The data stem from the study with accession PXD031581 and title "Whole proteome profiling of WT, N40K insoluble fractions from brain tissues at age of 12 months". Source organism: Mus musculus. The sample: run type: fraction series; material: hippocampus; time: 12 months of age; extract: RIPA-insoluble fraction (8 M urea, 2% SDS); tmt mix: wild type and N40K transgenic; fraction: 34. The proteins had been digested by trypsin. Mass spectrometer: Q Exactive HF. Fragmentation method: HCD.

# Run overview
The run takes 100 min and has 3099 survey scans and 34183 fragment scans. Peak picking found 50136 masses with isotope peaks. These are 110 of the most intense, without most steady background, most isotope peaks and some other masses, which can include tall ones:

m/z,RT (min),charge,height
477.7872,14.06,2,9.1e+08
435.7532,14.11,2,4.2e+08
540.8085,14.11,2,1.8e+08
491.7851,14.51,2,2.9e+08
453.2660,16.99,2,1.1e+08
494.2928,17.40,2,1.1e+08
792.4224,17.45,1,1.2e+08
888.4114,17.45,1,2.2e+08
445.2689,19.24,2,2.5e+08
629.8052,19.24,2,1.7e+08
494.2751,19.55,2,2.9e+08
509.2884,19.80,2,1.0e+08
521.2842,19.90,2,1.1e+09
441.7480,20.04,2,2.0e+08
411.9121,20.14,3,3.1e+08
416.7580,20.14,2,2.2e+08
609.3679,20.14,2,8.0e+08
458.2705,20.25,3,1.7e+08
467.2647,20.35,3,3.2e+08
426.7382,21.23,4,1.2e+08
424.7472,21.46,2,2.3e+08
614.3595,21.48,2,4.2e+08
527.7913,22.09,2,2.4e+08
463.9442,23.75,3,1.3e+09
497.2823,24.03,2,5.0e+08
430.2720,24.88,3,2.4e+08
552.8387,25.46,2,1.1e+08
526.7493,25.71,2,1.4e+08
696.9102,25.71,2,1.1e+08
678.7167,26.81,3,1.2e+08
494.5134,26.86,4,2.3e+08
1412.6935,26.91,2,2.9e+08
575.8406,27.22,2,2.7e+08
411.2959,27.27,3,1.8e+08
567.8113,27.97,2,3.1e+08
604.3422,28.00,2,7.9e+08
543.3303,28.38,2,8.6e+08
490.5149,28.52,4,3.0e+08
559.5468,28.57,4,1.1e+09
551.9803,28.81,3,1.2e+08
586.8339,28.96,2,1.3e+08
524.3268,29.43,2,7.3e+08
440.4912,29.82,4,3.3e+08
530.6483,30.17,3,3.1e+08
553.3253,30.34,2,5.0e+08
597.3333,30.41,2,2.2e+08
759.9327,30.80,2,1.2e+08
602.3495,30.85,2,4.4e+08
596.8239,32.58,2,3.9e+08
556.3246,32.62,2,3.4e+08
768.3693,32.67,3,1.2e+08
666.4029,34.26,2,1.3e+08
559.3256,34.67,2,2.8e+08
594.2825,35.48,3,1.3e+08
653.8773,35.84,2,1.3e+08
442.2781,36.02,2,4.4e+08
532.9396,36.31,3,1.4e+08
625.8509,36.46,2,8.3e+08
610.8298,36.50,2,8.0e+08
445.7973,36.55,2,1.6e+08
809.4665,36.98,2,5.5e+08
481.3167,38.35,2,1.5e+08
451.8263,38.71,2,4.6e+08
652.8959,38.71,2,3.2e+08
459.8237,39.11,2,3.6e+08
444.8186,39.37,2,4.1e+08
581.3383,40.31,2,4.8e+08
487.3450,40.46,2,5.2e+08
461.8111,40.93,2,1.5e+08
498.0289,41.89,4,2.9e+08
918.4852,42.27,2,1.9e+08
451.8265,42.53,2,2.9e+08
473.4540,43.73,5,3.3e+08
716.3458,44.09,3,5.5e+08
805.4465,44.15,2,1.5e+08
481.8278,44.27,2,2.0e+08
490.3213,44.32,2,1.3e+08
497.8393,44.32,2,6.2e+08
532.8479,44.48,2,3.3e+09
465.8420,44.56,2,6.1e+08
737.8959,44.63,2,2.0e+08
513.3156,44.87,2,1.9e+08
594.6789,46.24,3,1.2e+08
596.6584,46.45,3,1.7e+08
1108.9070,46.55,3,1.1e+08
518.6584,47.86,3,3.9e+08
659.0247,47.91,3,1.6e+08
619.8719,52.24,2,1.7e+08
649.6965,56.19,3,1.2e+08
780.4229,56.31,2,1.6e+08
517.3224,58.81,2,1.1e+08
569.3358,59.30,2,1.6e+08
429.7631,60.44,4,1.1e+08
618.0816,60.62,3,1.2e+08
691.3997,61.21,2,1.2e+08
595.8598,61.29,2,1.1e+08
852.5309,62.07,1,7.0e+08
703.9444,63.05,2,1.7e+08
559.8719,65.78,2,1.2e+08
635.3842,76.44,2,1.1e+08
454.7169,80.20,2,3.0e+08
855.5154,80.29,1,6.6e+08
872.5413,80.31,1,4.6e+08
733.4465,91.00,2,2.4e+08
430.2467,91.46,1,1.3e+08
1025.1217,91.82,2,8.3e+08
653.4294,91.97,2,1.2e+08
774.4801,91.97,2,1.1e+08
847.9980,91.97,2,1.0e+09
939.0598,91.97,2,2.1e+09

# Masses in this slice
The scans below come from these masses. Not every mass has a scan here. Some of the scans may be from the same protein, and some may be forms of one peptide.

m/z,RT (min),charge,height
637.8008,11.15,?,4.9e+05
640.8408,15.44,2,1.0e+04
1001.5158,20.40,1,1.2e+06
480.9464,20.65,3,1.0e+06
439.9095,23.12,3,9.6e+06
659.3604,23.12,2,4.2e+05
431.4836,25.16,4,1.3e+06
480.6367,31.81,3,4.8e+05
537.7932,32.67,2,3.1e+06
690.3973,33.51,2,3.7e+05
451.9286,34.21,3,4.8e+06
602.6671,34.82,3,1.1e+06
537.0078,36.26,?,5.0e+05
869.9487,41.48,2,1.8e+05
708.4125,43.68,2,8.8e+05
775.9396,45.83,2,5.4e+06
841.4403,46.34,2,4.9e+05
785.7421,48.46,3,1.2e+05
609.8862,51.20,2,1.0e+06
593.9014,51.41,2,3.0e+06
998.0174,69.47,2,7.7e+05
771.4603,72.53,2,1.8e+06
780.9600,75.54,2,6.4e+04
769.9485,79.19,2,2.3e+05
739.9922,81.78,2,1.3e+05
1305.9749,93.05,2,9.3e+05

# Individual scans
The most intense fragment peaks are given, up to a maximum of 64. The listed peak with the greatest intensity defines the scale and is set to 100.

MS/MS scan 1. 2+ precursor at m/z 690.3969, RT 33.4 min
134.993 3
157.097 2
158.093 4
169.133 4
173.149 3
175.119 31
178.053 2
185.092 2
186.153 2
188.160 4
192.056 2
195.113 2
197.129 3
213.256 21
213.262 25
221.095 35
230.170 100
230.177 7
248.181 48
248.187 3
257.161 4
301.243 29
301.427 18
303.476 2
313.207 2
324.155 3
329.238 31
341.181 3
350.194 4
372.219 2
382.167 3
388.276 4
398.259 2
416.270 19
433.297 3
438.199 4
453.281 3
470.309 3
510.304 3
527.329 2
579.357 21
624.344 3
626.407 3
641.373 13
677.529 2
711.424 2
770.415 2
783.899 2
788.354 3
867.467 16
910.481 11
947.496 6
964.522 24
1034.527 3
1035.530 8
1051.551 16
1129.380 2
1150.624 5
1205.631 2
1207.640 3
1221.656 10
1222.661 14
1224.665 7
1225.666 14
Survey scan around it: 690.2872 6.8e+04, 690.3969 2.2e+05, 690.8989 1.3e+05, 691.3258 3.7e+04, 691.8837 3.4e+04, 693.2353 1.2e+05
Interpretation: [TMT6plex]-VSPPENGPVVR
Conf.: 99%
Protein: Proline-rich coiled-coil 2B (Prrc2b, F8WHT3)
Peak labels: 158.093 is y1-NH3 | 175.119 is y1 | 230.170 is cleaved tag | 257.161 is y2-NH3 | 301.243 is a1 | 324.155 is internal-PPE | 329.238 is b1 | 388.276 is a2 | 398.259 is b2-H2O | 416.270 is b2 | 438.199 is internal-PPEN | 453.281 is y4-NH3 | 470.309 is y4 | 510.304 is y5-NH3 | 527.329 is y5 | 624.344 is y6-NH3 | 641.373 is y6 | 770.415 is y7 | 867.467 is y8 | 910.481 is b7 | 947.496 is y9-NH3 | 964.522 is y9 | 1034.527 is y10-NH3 | 1051.551 is y10

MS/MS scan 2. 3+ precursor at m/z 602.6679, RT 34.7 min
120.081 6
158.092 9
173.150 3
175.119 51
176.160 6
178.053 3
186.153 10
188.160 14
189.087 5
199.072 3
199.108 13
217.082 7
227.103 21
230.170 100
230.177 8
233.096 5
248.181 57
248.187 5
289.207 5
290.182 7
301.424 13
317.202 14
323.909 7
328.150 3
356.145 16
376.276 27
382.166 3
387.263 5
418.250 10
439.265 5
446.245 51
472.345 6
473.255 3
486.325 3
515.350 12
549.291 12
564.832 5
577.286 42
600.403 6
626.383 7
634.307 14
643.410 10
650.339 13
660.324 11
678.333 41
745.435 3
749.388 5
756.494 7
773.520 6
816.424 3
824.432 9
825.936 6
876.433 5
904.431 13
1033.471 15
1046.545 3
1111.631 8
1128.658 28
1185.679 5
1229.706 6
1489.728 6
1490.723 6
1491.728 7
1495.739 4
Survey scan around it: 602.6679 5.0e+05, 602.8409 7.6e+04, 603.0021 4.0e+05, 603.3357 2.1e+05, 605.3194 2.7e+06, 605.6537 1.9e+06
Interpretation: [TMT6plex]-SEMTPEELQK[TMT6plex]R
Conf.: 99%
Protein: Small nuclear ribonucleoprotein Sm D2 (Snrpd2, P62317)
Peak labels: 158.092 is y1-NH3 | 175.119 is y1 | 199.108 is internal-TP | 227.103 is internal-PE | 230.170 is cleaved tag | 233.096 is internal-MT | 289.207 is a1 | 317.202 is b1 | 328.150 is internal-TPE | 356.145 is internal-PEE | 387.263 is y4^2 | 418.250 is a2 | 446.245 is b2 | 486.325 is internal-QK[TMT6plex] | 515.350 is y2-NH3 | 549.291 is a3 | 564.832 is y7^2 | 577.286 is b3 | 643.410 is y3-NH3 | 650.339 is a4 | 660.324 is b4-H2O | 678.333 is b4 | 756.494 is y4-NH3 | 773.520 is y4 | 876.433 is a6 | 904.431 is b6 | 1033.471 is b7 | 1111.631 is y7-NH3 | 1128.658 is y7 | 1229.706 is y8

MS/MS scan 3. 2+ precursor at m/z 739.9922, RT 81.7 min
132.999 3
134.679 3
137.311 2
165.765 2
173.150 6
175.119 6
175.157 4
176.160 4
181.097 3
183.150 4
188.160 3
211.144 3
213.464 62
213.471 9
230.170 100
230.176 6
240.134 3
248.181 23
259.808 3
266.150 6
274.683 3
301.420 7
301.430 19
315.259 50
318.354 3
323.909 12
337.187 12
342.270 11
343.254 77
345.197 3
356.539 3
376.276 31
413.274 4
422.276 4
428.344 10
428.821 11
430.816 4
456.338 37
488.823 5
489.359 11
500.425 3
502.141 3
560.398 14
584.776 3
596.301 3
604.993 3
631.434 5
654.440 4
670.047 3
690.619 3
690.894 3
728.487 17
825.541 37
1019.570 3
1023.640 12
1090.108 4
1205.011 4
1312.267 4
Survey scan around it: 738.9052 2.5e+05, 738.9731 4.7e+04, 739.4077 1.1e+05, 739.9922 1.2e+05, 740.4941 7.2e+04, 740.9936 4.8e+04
Interpretation: [TMT6plex]-ILPTPPAALK[TMT6plex]
Conf.: 99%
Protein: Inositol hexakisphosphate and diphosphoinositol-pentakisphosphate kinase 2 (Ppip5k2, Q6ZQB6)
Peak labels: 183.150 is internal-LP-CO | 211.144 is internal-LP | 230.170 is cleaved tag | 240.134 is internal-PAA | 266.150 is internal-PPA | 315.259 is a1 | 337.187 is internal-PPAA | 343.254 is b1 | 376.276 is y1 | 413.274 is y6^2 | 428.344 is a2 | 456.338 is b2 | 489.359 is y2 | 560.398 is y3 | 631.434 is y4 | 654.440 is b4 | 728.487 is y5 | 825.541 is y6 | 1023.640 is y8

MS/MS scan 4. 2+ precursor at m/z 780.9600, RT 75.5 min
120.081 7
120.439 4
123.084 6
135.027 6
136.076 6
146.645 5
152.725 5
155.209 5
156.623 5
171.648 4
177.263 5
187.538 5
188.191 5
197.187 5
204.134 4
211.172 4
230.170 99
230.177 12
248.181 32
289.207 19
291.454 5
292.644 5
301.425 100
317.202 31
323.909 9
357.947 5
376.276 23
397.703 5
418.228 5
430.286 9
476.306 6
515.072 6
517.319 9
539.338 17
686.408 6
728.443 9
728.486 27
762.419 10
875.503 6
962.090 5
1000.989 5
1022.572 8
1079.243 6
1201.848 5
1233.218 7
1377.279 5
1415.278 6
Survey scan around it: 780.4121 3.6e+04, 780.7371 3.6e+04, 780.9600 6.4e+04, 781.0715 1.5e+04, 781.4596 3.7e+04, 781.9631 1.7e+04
Interpretation: [TMT6plex]-SLSASSLFYK[TMT6plex]
Conf.: 99%
Protein: Mannosyl-oligosaccharide glucosidase (Mogs, Q80UM7)
Peak labels: 120.081 is imm(F) | 136.076 is imm(Y) | 230.170 is cleaved tag | 289.207 is a1 | 317.202 is b1 | 376.276 is y1 | 430.286 is b2 | 517.319 is b3 | 539.338 is y2 | 686.408 is y3 | 762.419 is b6 | 875.503 is b7 | 1022.572 is b8

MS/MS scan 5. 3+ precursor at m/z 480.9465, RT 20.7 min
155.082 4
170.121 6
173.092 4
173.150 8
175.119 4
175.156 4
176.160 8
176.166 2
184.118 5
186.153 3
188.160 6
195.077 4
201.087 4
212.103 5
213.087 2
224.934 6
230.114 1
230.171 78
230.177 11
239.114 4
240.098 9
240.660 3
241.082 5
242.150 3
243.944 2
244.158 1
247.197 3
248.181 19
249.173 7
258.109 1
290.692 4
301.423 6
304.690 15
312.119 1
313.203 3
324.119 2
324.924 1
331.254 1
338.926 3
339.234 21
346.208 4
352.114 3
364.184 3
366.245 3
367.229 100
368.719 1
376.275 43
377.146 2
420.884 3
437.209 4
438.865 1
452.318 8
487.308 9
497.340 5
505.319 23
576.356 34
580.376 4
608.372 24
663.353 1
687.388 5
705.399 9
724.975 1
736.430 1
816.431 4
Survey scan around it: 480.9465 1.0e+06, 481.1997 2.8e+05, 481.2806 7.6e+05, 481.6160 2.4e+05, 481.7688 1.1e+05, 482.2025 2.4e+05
Interpretation: [TMT6plex]-HLQQEAEK[TMT6plex]
Conf.: 99%
Protein: GRB10-interacting GYF protein 1 (Gigyf1, Q99MR1)
Peak labels: 173.092 is internal-EA-CO | 184.118 is b1^2 | 201.087 is internal-EA | 230.114 is internal-QE-CO | 230.171 is cleaved tag | 240.098 is internal-QE-H2O | 240.660 is b2^2 | 242.150 is internal-LQ | 244.158 is y2-H2O^2 | 258.109 is internal-QE | 304.690 is b3^2 | 339.234 is a1 | 367.229 is b1 | 368.719 is b4^2 | 376.275 is y1 | 452.318 is a2 | 487.308 is y2-H2O | 505.319 is y2 | 576.356 is y3 | 580.376 is a3 | 608.372 is b3 | 687.388 is y4-H2O | 705.399 is y4 | 736.430 is b4 | 816.431 is y5-NH3

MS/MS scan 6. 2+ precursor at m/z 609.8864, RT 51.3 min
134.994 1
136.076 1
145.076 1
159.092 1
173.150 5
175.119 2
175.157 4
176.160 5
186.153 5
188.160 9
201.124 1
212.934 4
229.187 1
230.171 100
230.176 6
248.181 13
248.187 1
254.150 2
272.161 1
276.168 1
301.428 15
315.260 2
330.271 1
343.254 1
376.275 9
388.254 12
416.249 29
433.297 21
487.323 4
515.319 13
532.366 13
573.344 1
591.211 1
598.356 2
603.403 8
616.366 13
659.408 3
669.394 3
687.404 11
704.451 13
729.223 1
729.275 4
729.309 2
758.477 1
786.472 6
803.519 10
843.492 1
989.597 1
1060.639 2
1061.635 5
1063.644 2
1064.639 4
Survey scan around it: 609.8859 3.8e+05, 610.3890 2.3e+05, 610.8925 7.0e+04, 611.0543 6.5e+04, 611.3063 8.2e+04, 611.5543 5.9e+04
Interpretation: [TMT6plex]-WVTAVGK[TMT6plex]
Conf.: 99%
Protein: Prostaglandin E synthase 2 (Ptges2, Q8BWM0)
Peak labels: 159.092 is imm(W) | 201.124 is internal-VT | 230.171 is cleaved tag | 254.150 is internal-VTA-H2O | 272.161 is internal-VTA | 376.275 is y1 | 388.254 is a1 | 416.249 is b1 | 433.297 is y2 | 487.323 is a2 | 515.319 is b2 | 532.366 is y3 | 598.356 is b3-H2O | 603.403 is y4 | 616.366 is b3 | 659.408 is a4 | 669.394 is b4-H2O | 687.404 is b4 | 704.451 is y5 | 758.477 is a5 | 786.472 is b5 | 803.519 is y6 | 843.492 is b6

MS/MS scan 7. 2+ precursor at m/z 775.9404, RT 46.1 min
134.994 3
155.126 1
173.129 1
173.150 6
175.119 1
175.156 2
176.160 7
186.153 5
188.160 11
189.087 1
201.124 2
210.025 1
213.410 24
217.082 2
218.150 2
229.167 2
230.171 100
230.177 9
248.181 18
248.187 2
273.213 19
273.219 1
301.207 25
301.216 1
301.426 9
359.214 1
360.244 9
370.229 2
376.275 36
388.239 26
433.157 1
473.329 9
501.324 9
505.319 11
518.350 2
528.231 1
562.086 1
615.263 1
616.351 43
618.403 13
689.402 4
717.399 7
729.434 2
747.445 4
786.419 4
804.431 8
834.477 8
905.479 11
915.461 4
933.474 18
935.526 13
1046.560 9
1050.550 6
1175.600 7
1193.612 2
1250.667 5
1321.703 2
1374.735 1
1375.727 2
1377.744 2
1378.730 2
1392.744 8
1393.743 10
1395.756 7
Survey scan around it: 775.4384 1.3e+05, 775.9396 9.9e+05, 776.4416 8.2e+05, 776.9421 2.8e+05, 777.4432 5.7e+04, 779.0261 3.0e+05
Interpretation: [TMT6plex]-ASLDTSELEK[TMT6plex]
Conf.: 99%
Protein: Triple functional domain protein (Trio, Q0KL02)
Peak labels: 173.129 is internal-SL-CO | 189.087 is internal-TS | 201.124 is internal-SL | 217.082 is internal-DT | 230.171 is cleaved tag | 273.213 is a1 | 301.207 is b1 | 360.244 is a2 | 370.229 is b2-H2O | 376.275 is y1 | 388.239 is b2 | 433.157 is internal-DTSE | 473.329 is a3 | 501.324 is b3 | 505.319 is y2 | 616.351 is b4 | 618.403 is y3 | 689.402 is a5 | 717.399 is b5 | 729.434 is y4-H2O | 747.445 is y4 | 786.419 is b6-H2O | 804.431 is b6 | 834.477 is y5 | 905.479 is a7 | 915.461 is b7-H2O | 933.474 is b7 | 935.526 is y6 | 1046.560 is b8 | 1050.550 is y7 | 1175.600 is b9 | 1250.667 is y9

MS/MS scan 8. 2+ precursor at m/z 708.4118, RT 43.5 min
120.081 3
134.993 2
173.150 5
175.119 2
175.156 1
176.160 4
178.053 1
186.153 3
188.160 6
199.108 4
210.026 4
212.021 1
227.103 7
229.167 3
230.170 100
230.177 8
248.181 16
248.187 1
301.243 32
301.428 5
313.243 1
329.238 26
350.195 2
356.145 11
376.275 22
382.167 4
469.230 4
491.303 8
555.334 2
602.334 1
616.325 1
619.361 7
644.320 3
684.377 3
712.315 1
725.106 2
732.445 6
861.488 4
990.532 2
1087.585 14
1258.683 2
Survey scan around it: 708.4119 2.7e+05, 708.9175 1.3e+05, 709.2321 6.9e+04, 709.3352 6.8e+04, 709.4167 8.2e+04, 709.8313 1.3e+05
Interpretation: [TMT6plex]-VPEELQDK[TMT6plex]
Conf.: 99%
Protein: GRB10-interacting GYF protein 1 (Gigyf1, Q99MR1)
Peak labels: 230.170 is cleaved tag | 301.243 is a1 | 329.238 is b1 | 356.145 is internal-PEE | 376.275 is y1 | 469.230 is internal-PEEL | 491.303 is y2 | 555.334 is b3 | 602.334 is y3-NH3 | 619.361 is y3 | 684.377 is b4 | 712.315 is internal-PEELQD | 732.445 is y4 | 861.488 is y5 | 990.532 is y6 | 1087.585 is y7

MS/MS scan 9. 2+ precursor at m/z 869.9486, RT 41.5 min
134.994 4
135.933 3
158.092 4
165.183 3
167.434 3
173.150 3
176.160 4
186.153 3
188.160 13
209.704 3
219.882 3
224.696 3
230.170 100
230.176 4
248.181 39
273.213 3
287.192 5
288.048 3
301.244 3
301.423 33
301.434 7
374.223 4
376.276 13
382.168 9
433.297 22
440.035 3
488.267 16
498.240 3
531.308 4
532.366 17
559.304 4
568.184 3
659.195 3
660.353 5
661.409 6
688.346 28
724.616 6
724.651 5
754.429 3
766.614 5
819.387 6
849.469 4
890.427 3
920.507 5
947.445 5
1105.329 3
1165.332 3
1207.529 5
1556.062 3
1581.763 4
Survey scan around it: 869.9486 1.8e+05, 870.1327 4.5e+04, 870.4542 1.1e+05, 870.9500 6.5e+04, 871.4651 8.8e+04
Interpretation: [TMT6plex]-GSNAEMAGMEVGK[TMT6plex]
Conf.: 99%
Protein: Phosphatidylinositol 3,4,5-trisphosphate-dependent Rac exchanger 2 protein (Prex2, Q3LAC4)
Peak labels: 230.170 is cleaved tag | 287.192 is b1 | 374.223 is b2 | 376.276 is y1 | 433.297 is y2 | 488.267 is b3 | 531.308 is a4 | 532.366 is y3 | 559.304 is b4 | 660.353 is a5 | 661.409 is y4 | 688.346 is b5 | 819.387 is b6 | 849.469 is y6 | 890.427 is b7 | 920.507 is y7 | 947.445 is b8 | 1207.529 is b10

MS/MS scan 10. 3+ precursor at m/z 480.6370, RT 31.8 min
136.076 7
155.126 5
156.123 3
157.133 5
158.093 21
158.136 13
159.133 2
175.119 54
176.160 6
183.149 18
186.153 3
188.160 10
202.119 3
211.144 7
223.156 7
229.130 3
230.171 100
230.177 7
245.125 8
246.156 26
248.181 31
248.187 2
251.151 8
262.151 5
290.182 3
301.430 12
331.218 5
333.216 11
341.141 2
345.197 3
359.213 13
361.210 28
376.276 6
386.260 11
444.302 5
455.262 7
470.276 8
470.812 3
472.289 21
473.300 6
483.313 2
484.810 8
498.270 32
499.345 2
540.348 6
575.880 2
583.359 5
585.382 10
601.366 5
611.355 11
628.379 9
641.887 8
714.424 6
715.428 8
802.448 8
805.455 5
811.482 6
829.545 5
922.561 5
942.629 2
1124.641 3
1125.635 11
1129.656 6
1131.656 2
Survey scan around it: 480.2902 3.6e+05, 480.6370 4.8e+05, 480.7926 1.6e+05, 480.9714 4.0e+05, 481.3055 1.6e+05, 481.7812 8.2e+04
Interpretation: [TMT6plex]-MHLK[TMT6plex]PISR
Conf.: 99%
Protein: Splicing factor U2AF 35 kDa subunit (U2af1, Q9D883)
Peak labels: 158.093 is y1-NH3 | 175.119 is y1 | 230.171 is cleaved tag | 245.125 is y2-NH3 | 262.151 is y2 | 333.216 is a1 | 361.210 is b1 | 455.262 is y4-NH3 | 470.276 is a2 | 472.289 is y4 | 484.810 is b4^2 | 498.270 is b2 | 540.348 is y7^2 | 583.359 is a3 | 611.355 is b3 | 829.545 is y5 | 942.629 is y6

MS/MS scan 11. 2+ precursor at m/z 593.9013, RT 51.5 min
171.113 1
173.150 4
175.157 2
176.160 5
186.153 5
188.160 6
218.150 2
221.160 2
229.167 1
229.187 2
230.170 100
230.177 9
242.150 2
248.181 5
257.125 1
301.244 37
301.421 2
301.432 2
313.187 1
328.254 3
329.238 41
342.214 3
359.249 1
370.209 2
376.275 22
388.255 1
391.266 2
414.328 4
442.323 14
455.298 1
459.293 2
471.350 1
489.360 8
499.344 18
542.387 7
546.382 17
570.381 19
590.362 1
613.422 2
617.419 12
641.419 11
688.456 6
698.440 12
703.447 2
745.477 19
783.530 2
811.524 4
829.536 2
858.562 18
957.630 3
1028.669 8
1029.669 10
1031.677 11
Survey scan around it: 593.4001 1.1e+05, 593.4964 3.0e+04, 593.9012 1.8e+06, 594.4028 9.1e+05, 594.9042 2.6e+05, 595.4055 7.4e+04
Interpretation: [TMT6plex]-VLGAAGLK[TMT6plex]
Conf.: 99%
Protein: Calpain-5 (Capn5, O08688)
Peak labels: 171.113 is internal-LG | 230.170 is cleaved tag | 242.150 is internal-LGA | 257.125 is internal-GAAG | 301.244 is a1 | 313.187 is internal-LGAA | 329.238 is b1 | 359.249 is y1-NH3 | 376.275 is y1 | 414.328 is a2 | 442.323 is b2 | 471.350 is a3 | 489.360 is y2 | 499.344 is b3 | 542.387 is a4 | 546.382 is y3 | 570.381 is b4 | 613.422 is a5 | 617.419 is y4 | 641.419 is b5 | 688.456 is y5 | 698.440 is b6 | 745.477 is y6 | 783.530 is a7 | 811.524 is b7 | 858.562 is y7

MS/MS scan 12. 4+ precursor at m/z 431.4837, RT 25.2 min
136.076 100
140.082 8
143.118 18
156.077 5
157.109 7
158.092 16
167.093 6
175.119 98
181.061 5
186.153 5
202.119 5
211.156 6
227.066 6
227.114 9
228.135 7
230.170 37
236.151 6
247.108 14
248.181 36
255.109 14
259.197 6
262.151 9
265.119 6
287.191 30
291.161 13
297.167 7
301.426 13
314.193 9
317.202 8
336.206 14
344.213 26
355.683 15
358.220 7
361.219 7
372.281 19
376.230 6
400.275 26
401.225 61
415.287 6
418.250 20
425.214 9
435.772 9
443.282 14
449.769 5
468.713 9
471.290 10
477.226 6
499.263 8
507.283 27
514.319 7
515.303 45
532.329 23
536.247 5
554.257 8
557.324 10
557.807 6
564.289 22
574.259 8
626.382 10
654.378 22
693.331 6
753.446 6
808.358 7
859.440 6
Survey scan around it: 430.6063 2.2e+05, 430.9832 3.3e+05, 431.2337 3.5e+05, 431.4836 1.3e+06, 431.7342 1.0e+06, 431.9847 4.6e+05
Interpretation: [TMT6plex]-GLDRVQDEYSRR
Conf.: 99%
Protein: Synaptic vesicle glycoprotein 2A (Sv2a, Q9JIS5)
Peak labels: 136.076 is imm(Y) | 157.109 is y1-H2O | 158.092 is y1-NH3 | 175.119 is y1 | 228.135 is internal-VQ | 230.170 is cleaved tag | 259.197 is a1 | 287.191 is b1 | 291.161 is y4^2 | 314.193 is y2-NH3 | 336.206 is b4^2 | 355.683 is y5^2 | 372.281 is a2 | 400.275 is b2 | 401.225 is y3-NH3 | 418.250 is y3 | 449.769 is b6^2 | 468.713 is y7-NH3^2 | 477.226 is y7^2 | 499.263 is internal-DRVQ | 507.283 is b7^2 | 515.303 is b3 | 536.247 is internal-EYSR | 564.289 is y4-NH3 | 654.378 is b4-NH3 | 693.331 is y5-NH3 | 753.446 is b5-NH3 | 808.358 is y6-NH3

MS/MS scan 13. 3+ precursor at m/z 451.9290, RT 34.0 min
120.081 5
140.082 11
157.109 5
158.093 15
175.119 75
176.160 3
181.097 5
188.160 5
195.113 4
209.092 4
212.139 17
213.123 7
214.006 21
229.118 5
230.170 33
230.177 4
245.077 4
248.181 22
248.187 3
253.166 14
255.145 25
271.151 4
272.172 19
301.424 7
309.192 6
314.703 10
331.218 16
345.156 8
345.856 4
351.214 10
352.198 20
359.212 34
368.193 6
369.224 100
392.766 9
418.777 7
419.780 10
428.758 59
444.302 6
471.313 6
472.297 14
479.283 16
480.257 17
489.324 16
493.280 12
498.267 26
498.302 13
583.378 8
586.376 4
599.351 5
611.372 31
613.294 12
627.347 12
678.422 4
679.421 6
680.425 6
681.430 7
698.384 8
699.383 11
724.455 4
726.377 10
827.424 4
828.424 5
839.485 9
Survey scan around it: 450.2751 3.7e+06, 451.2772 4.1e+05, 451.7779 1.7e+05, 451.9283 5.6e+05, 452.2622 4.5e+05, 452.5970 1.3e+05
Interpretation: [TMT6plex]-ELRLDEPPR
Conf.: 99%
Protein: Calpain-5 (Capn5, O08688)
Peak labels: 157.109 is y1-H2O | 158.093 is y1-NH3 | 175.119 is y1 | 195.113 is internal-PP | 229.118 is internal-LD | 230.170 is cleaved tag | 245.077 is internal-DE | 255.145 is y2-NH3 | 272.172 is y2 | 314.703 is b3^2 | 331.218 is a1 | 351.214 is y3-H2O | 352.198 is y3-NH3 | 359.212 is b1 | 369.224 is y3 | 428.758 is b5^2 | 444.302 is a2 | 472.297 is b2 | 480.257 is y4-H2O | 493.280 is b6^2 | 498.267 is y4 | 498.302 is internal-LRLD | 611.372 is b3-NH3 | 613.294 is y5 | 724.455 is b4-NH3 | 726.377 is y6 | 839.485 is b5-NH3

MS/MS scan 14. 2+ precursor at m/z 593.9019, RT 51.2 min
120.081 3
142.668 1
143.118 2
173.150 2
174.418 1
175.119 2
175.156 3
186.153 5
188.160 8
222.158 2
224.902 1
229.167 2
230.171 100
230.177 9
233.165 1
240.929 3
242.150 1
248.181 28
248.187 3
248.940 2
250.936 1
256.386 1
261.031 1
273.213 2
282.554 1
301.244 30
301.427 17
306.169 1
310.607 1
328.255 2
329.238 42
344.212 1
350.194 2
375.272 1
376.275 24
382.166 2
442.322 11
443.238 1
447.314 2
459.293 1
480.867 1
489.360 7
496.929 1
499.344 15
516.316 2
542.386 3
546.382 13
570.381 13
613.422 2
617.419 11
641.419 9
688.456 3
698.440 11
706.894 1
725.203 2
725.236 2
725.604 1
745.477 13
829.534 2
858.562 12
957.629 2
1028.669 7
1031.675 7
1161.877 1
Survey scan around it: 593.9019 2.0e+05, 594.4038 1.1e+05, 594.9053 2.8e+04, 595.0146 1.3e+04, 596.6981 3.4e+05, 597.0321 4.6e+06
Same precursor as scan 11 and at about the same time. The peaks in common include that scan's b6, y1, y2, y3, y4, y5, y6 and y7.
Interpretation: [TMT6plex]-VLGAAGLK[TMT6plex]
Conf.: 99%
Protein: Calpain-5 (Capn5, O08688)
Peak labels: 230.171 is cleaved tag | 242.150 is internal-LGA | 301.244 is a1 | 329.238 is b1 | 376.275 is y1 | 442.322 is b2 | 489.360 is y2 | 499.344 is b3 | 542.386 is a4 | 546.382 is y3 | 570.381 is b4 | 613.422 is a5 | 617.419 is y4 | 641.419 is b5 | 688.456 is y5 | 698.440 is b6 | 745.477 is y6 | 858.562 is y7

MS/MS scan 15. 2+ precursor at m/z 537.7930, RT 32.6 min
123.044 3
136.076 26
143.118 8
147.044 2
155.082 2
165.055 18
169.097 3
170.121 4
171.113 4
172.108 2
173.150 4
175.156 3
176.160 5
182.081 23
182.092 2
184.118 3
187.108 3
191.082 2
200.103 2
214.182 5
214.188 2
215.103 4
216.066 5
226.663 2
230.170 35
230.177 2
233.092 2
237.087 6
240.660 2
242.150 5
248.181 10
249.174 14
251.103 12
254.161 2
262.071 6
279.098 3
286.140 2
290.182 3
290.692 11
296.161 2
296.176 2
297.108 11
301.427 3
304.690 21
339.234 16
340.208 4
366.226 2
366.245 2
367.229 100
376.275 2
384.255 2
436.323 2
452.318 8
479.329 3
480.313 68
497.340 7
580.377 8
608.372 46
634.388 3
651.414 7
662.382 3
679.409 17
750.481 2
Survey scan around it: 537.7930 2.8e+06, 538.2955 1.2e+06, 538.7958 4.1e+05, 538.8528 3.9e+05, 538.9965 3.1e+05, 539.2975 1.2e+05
Interpretation: [TMT6plex]-HLQAVDY
Conf.: 98%
Protein: Synaptic vesicle glycoprotein 2A (Sv2a, Q9JIS5)
Peak labels: 136.076 is imm(Y) | 143.118 is internal-AV-CO | 171.113 is internal-AV | 172.108 is internal-QA-CO | 182.081 is y1 | 187.108 is internal-VD-CO | 200.103 is internal-QA | 215.103 is internal-VD | 230.170 is cleaved tag | 242.150 is internal-LQ | 279.098 is y2-H2O | 286.140 is internal-AVD | 297.108 is y2 | 339.234 is a1 | 340.208 is b4^2 | 367.229 is b1 | 452.318 is a2 | 480.313 is b2 | 580.377 is a3 | 608.372 is b3 | 651.414 is a4 | 662.382 is b4-NH3 | 679.409 is b4

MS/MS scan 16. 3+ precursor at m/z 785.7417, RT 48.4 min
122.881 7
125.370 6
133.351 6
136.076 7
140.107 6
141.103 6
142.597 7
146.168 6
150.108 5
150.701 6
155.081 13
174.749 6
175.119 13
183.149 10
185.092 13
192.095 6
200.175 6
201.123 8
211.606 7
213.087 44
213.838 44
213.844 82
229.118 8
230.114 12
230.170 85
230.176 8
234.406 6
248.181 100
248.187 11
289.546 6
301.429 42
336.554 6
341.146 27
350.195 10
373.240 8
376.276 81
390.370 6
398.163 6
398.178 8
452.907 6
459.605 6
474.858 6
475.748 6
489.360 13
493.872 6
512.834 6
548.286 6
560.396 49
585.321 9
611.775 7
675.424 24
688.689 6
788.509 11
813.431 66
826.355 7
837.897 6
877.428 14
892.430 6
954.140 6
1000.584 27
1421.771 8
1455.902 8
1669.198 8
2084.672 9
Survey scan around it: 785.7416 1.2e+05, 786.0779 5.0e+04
Interpretation: [TMT6plex]-M[Oxidation]NGTLDHPDQPDLDAIK[TMT6plex] as its M+1 isotope
Conf.: 90%
Protein: CUGBP Elav-like family member 1 (Celf1, P28659)
Peak labels: 230.170 is cleaved tag | 341.146 is internal-PDQ | 376.276 is y1 | 489.360 is y2 | 560.396 is y3 | 585.321 is b4-CH4SO | 675.424 is y4 | 788.509 is y5 | 813.431 is b6-CH4SO | 877.428 is b6 | 1000.584 is y7

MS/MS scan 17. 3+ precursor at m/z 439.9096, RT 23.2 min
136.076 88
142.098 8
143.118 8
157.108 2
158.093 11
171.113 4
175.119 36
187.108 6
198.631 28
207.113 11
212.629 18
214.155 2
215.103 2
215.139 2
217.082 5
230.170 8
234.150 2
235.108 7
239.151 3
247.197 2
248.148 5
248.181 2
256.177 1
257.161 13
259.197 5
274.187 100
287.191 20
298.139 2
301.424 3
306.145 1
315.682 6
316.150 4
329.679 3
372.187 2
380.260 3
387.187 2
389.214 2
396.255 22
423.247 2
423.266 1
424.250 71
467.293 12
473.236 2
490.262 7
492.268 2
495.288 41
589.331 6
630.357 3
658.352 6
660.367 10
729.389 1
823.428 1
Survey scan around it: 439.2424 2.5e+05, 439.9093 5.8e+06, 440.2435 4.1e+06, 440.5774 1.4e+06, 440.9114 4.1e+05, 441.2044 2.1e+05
Interpretation: [TMT6plex]-GHAYAVTDVR
Conf.: 99%
Protein: Calpain-5 (Capn5, O08688)
Peak labels: 136.076 is imm(Y) | 143.118 is internal-AV-CO | 157.108 is y1-H2O | 158.093 is y1-NH3 | 171.113 is internal-AV | 175.119 is y1 | 187.108 is internal-DV-CO | 207.113 is internal-AY-CO | 212.629 is b2^2 | 215.103 is internal-DV | 217.082 is internal-TD | 230.170 is cleaved tag | 235.108 is internal-AY | 248.148 is b3^2 | 256.177 is y2-H2O | 257.161 is y2-NH3 | 259.197 is a1 | 274.187 is y2 | 287.191 is b1 | 298.139 is internal-VTD-H2O | 306.145 is internal-AYA | 316.150 is internal-VTD | 329.679 is b4^2 | 372.187 is y3-NH3 | 387.187 is internal-AVTD | 389.214 is y3 | 396.255 is a2 | 424.250 is b2 | 467.293 is a3 | 473.236 is y4-NH3 | 490.262 is y4 | 495.288 is b3 | 589.331 is y5 | 630.357 is a4 | 658.352 is b4 | 660.367 is y6 | 729.389 is b5 | 823.428 is y7

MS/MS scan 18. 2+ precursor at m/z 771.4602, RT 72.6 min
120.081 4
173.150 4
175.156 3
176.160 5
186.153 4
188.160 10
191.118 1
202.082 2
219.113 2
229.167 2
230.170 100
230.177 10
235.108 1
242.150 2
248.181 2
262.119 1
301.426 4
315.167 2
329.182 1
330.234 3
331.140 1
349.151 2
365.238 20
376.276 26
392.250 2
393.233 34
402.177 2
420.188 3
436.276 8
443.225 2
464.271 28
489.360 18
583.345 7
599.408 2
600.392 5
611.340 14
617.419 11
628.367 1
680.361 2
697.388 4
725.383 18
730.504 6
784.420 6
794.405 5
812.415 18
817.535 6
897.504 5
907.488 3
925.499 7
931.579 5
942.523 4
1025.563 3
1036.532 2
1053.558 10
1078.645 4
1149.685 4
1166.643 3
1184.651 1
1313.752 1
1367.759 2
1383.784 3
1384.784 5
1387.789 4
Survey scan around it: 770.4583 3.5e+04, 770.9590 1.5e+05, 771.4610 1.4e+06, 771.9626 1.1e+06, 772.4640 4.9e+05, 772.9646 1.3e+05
Interpretation: [TMT6plex]-YAFNSLQLK[TMT6plex]
Conf.: 99%
Protein: Inositol polyphosphate-4-phosphatase type I A (Inpp4a, D3Z230)
Peak labels: 120.081 is imm(F) | 191.118 is internal-AF-CO | 202.082 is internal-NS | 219.113 is internal-AF | 230.170 is cleaved tag | 242.150 is internal-LQ | 262.119 is internal-FN | 315.167 is internal-NSL | 329.182 is internal-SLQ | 331.140 is internal-FNS-H2O | 349.151 is internal-FNS | 365.238 is a1 | 376.276 is y1 | 393.233 is b1 | 420.188 is internal-AFNS | 436.276 is a2 | 443.225 is internal-NSLQ | 464.271 is b2 | 489.360 is y2 | 583.345 is a3 | 599.408 is y3-H2O | 600.392 is y3-NH3 | 611.340 is b3 | 617.419 is y3 | 697.388 is a4 | 725.383 is b4 | 730.504 is y4 | 784.420 is a5 | 794.405 is b5-H2O | 812.415 is b5 | 817.535 is y5 | 897.504 is a6 | 907.488 is b6-H2O | 925.499 is b6 | 931.579 is y6 | 1025.563 is a7 | 1036.532 is b7-NH3 | 1053.558 is b7 | 1078.645 is y7 | 1149.685 is y8 | 1166.643 is b8

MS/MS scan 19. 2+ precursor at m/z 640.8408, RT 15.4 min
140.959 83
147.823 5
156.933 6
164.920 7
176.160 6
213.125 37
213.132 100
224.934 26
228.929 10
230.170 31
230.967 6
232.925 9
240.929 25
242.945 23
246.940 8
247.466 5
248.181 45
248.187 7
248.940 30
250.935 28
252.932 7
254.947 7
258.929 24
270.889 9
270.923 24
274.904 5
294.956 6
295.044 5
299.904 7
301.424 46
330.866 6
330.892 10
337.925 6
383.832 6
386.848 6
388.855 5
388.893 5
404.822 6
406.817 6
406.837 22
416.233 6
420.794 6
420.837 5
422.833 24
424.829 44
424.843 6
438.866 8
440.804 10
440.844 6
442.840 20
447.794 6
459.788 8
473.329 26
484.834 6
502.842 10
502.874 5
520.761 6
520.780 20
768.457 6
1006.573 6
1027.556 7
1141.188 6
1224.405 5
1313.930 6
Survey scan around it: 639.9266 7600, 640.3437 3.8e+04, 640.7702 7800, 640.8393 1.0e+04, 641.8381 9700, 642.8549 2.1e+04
Interpretation: not identified

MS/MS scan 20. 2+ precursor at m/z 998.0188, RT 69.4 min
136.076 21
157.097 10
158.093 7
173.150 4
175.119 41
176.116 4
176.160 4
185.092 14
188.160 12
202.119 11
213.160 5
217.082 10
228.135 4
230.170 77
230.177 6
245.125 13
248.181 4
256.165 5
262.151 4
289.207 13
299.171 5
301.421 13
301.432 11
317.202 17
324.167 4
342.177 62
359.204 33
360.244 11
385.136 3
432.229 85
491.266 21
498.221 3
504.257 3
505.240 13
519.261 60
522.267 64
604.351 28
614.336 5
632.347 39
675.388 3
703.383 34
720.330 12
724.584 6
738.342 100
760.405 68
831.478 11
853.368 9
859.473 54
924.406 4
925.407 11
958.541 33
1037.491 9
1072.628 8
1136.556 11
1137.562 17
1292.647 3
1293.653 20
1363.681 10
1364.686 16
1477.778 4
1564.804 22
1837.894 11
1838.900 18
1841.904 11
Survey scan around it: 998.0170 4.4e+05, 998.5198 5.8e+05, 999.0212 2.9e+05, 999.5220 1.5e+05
Interpretation: [TMT6plex]-SDSLAGVVIADSEYPSR
Conf.: 99%
Protein: Synaptobrevin homolog YKT6 (Ykt6, Q9CQW1)
Peak labels: 136.076 is imm(Y) | 157.097 is internal-GV | 158.093 is y1-NH3 | 175.119 is y1 | 185.092 is internal-PS | 213.160 is internal-VI | 217.082 is internal-SE | 228.135 is internal-AGV | 230.170 is cleaved tag | 245.125 is y2-NH3 | 256.165 is internal-GVV | 262.151 is y2 | 289.207 is a1 | 317.202 is b1 | 342.177 is y3-NH3 | 359.204 is y3 | 432.229 is b2 | 491.266 is a3 | 504.257 is y4-H2O | 505.240 is y4-NH3 | 519.261 is b3 | 522.267 is y4 | 604.351 is a4 | 614.336 is b4-H2O | 632.347 is b4 | 675.388 is a5 | 703.383 is b5 | 720.330 is y6-H2O | 738.342 is y6 | 760.405 is b6 | 831.478 is a7 | 853.368 is y7 | 859.473 is b7 | 924.406 is y8 | 958.541 is b8 | 1037.491 is y9 | 1136.556 is y10 | 1292.647 is y12 | 1363.681 is y13

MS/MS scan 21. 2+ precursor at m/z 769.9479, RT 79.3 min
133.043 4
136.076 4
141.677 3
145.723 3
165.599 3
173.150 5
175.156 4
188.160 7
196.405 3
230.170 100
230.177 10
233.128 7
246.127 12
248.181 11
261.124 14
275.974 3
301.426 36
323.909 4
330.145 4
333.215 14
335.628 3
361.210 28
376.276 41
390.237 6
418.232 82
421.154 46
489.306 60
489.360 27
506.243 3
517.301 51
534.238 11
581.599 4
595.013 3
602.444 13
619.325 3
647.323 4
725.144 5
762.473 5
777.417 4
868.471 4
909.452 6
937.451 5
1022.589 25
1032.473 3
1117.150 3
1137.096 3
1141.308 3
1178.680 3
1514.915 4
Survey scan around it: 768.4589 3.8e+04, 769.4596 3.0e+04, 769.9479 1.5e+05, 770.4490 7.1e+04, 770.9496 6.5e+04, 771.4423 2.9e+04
Interpretation: [TMT6plex]-MGVPYC[Carbamidomethyl]IIK[TMT6plex]
Conf.: 99%
Protein: Large ribosomal subunit protein eL8 (Rpl7a, P12970)
Peak labels: 133.043 is imm(C(cam)) | 136.076 is imm(Y) | 230.170 is cleaved tag | 233.128 is internal-PY-CO | 261.124 is internal-PY | 333.215 is a1 | 361.210 is b1 | 376.276 is y1 | 390.237 is a2 | 418.232 is b2 | 421.154 is internal-PYC[Carbamidomethyl] | 489.306 is a3 | 489.360 is y2 | 517.301 is b3 | 534.238 is internal-PYC[Carbamidomethyl]I | 602.444 is y3 | 647.323 is internal-PYC[Carbamidomethyl]II | 762.473 is y4 | 777.417 is b5 | 909.452 is a6 | 937.451 is b6 | 1022.589 is y6 | 1178.680 is y8

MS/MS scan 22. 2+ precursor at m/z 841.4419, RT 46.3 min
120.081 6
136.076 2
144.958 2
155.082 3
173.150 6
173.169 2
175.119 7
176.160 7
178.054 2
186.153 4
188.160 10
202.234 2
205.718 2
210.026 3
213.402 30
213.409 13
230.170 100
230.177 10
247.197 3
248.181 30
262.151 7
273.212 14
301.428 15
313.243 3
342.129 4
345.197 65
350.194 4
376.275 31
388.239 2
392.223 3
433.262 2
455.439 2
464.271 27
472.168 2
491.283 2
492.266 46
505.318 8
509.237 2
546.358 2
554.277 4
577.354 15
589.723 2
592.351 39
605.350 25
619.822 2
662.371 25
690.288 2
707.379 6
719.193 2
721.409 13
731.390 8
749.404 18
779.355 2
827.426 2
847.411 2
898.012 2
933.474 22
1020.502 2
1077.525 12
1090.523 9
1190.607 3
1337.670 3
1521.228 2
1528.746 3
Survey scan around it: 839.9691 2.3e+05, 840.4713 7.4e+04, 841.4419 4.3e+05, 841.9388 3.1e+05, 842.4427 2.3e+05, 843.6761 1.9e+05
Interpretation: [TMT6plex]-DFLGSPEDSEK[TMT6plex]
Conf.: 99%
Protein: Lethal(2) giant larvae protein homolog 1 (Llgl1, A0A0R4J0S4)
Peak labels: 120.081 is imm(F) | 230.170 is cleaved tag | 342.129 is internal-PED | 345.197 is b1 | 376.275 is y1 | 464.271 is a2 | 492.266 is b2 | 505.318 is y2 | 577.354 is a3 | 592.351 is y3 | 605.350 is b3 | 662.371 is b4 | 707.379 is y4 | 721.409 is a5 | 731.390 is b5-H2O | 749.404 is b5 | 933.474 is y6 | 1020.502 is y7 | 1077.525 is y8 | 1090.523 is b8 | 1190.607 is y9 | 1337.670 is y10

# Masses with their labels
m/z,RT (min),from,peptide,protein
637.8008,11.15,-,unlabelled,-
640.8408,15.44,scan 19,unlabelled,-
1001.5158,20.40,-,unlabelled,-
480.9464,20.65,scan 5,[TMT6plex]-HLQQEAEK[TMT6plex],Gigyf1
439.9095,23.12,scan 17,[TMT6plex]-GHAYAVTDVR,Capn5
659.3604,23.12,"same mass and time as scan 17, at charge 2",[TMT6plex]-GHAYAVTDVR,Capn5
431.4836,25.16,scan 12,[TMT6plex]-GLDRVQDEYSRR,Sv2a
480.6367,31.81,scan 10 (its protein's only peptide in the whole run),[TMT6plex]-MHLK[TMT6plex]PISR,U2af1 (rests on one peptide)
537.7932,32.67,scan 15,[TMT6plex]-HLQAVDY,Sv2a
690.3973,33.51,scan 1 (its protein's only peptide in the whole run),[TMT6plex]-VSPPENGPVVR,Prrc2b (rests on one peptide)
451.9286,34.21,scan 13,[TMT6plex]-ELRLDEPPR,Capn5
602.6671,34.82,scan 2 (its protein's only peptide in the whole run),[TMT6plex]-SEMTPEELQK[TMT6plex]R,Snrpd2 (rests on one peptide)
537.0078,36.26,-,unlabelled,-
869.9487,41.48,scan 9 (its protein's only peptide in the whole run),[TMT6plex]-GSNAEMAGMEVGK[TMT6plex],Prex2 (rests on one peptide)
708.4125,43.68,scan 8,[TMT6plex]-VPEELQDK[TMT6plex],Gigyf1
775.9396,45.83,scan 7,[TMT6plex]-ASLDTSELEK[TMT6plex],Trio
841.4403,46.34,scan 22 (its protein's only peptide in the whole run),[TMT6plex]-DFLGSPEDSEK[TMT6plex],Llgl1 (rests on one peptide)
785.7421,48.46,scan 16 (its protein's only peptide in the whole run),[TMT6plex]-M[Oxidation]NGTLDHPDQPDLDAIK[TMT6plex] as its M+1 isotope,Celf1 (rests on one peptide)
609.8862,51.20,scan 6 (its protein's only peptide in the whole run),[TMT6plex]-WVTAVGK[TMT6plex],Ptges2 (rests on one peptide)
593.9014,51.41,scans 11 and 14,[TMT6plex]-VLGAAGLK[TMT6plex],Capn5
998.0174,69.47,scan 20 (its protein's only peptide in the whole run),[TMT6plex]-SDSLAGVVIADSEYPSR,Ykt6 (rests on one peptide)
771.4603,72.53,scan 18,[TMT6plex]-YAFNSLQLK[TMT6plex],Inpp4a
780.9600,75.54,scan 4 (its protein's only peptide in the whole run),[TMT6plex]-SLSASSLFYK[TMT6plex],Mogs (rests on one peptide)
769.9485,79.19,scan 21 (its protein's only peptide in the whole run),[TMT6plex]-MGVPYC[Carbamidomethyl]IIK[TMT6plex],Rpl7a (rests on one peptide)
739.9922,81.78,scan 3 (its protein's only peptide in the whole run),[TMT6plex]-ILPTPPAALK[TMT6plex],Ppip5k2 (rests on one peptide)
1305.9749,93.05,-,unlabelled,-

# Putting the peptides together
- Scans 5 and 8: 2 peptides of GRB10-interacting GYF protein 1 (Gigyf1, Q99MR1). These scans cover residues 56-63 and 429-436 of its 1044 residues.
- Scans 11, 13, 14 and 17: 3 peptides of Calpain-5 (Capn5, O08688). These scans cover residues 251-260, 497-505 and 523-530 of its 640 residues.
- Scans 12 and 15: 2 peptides of Synaptic vesicle glycoprotein 2A (Sv2a, Q9JIS5). These scans cover residues 33-44 and 474-480 of its 742 residues.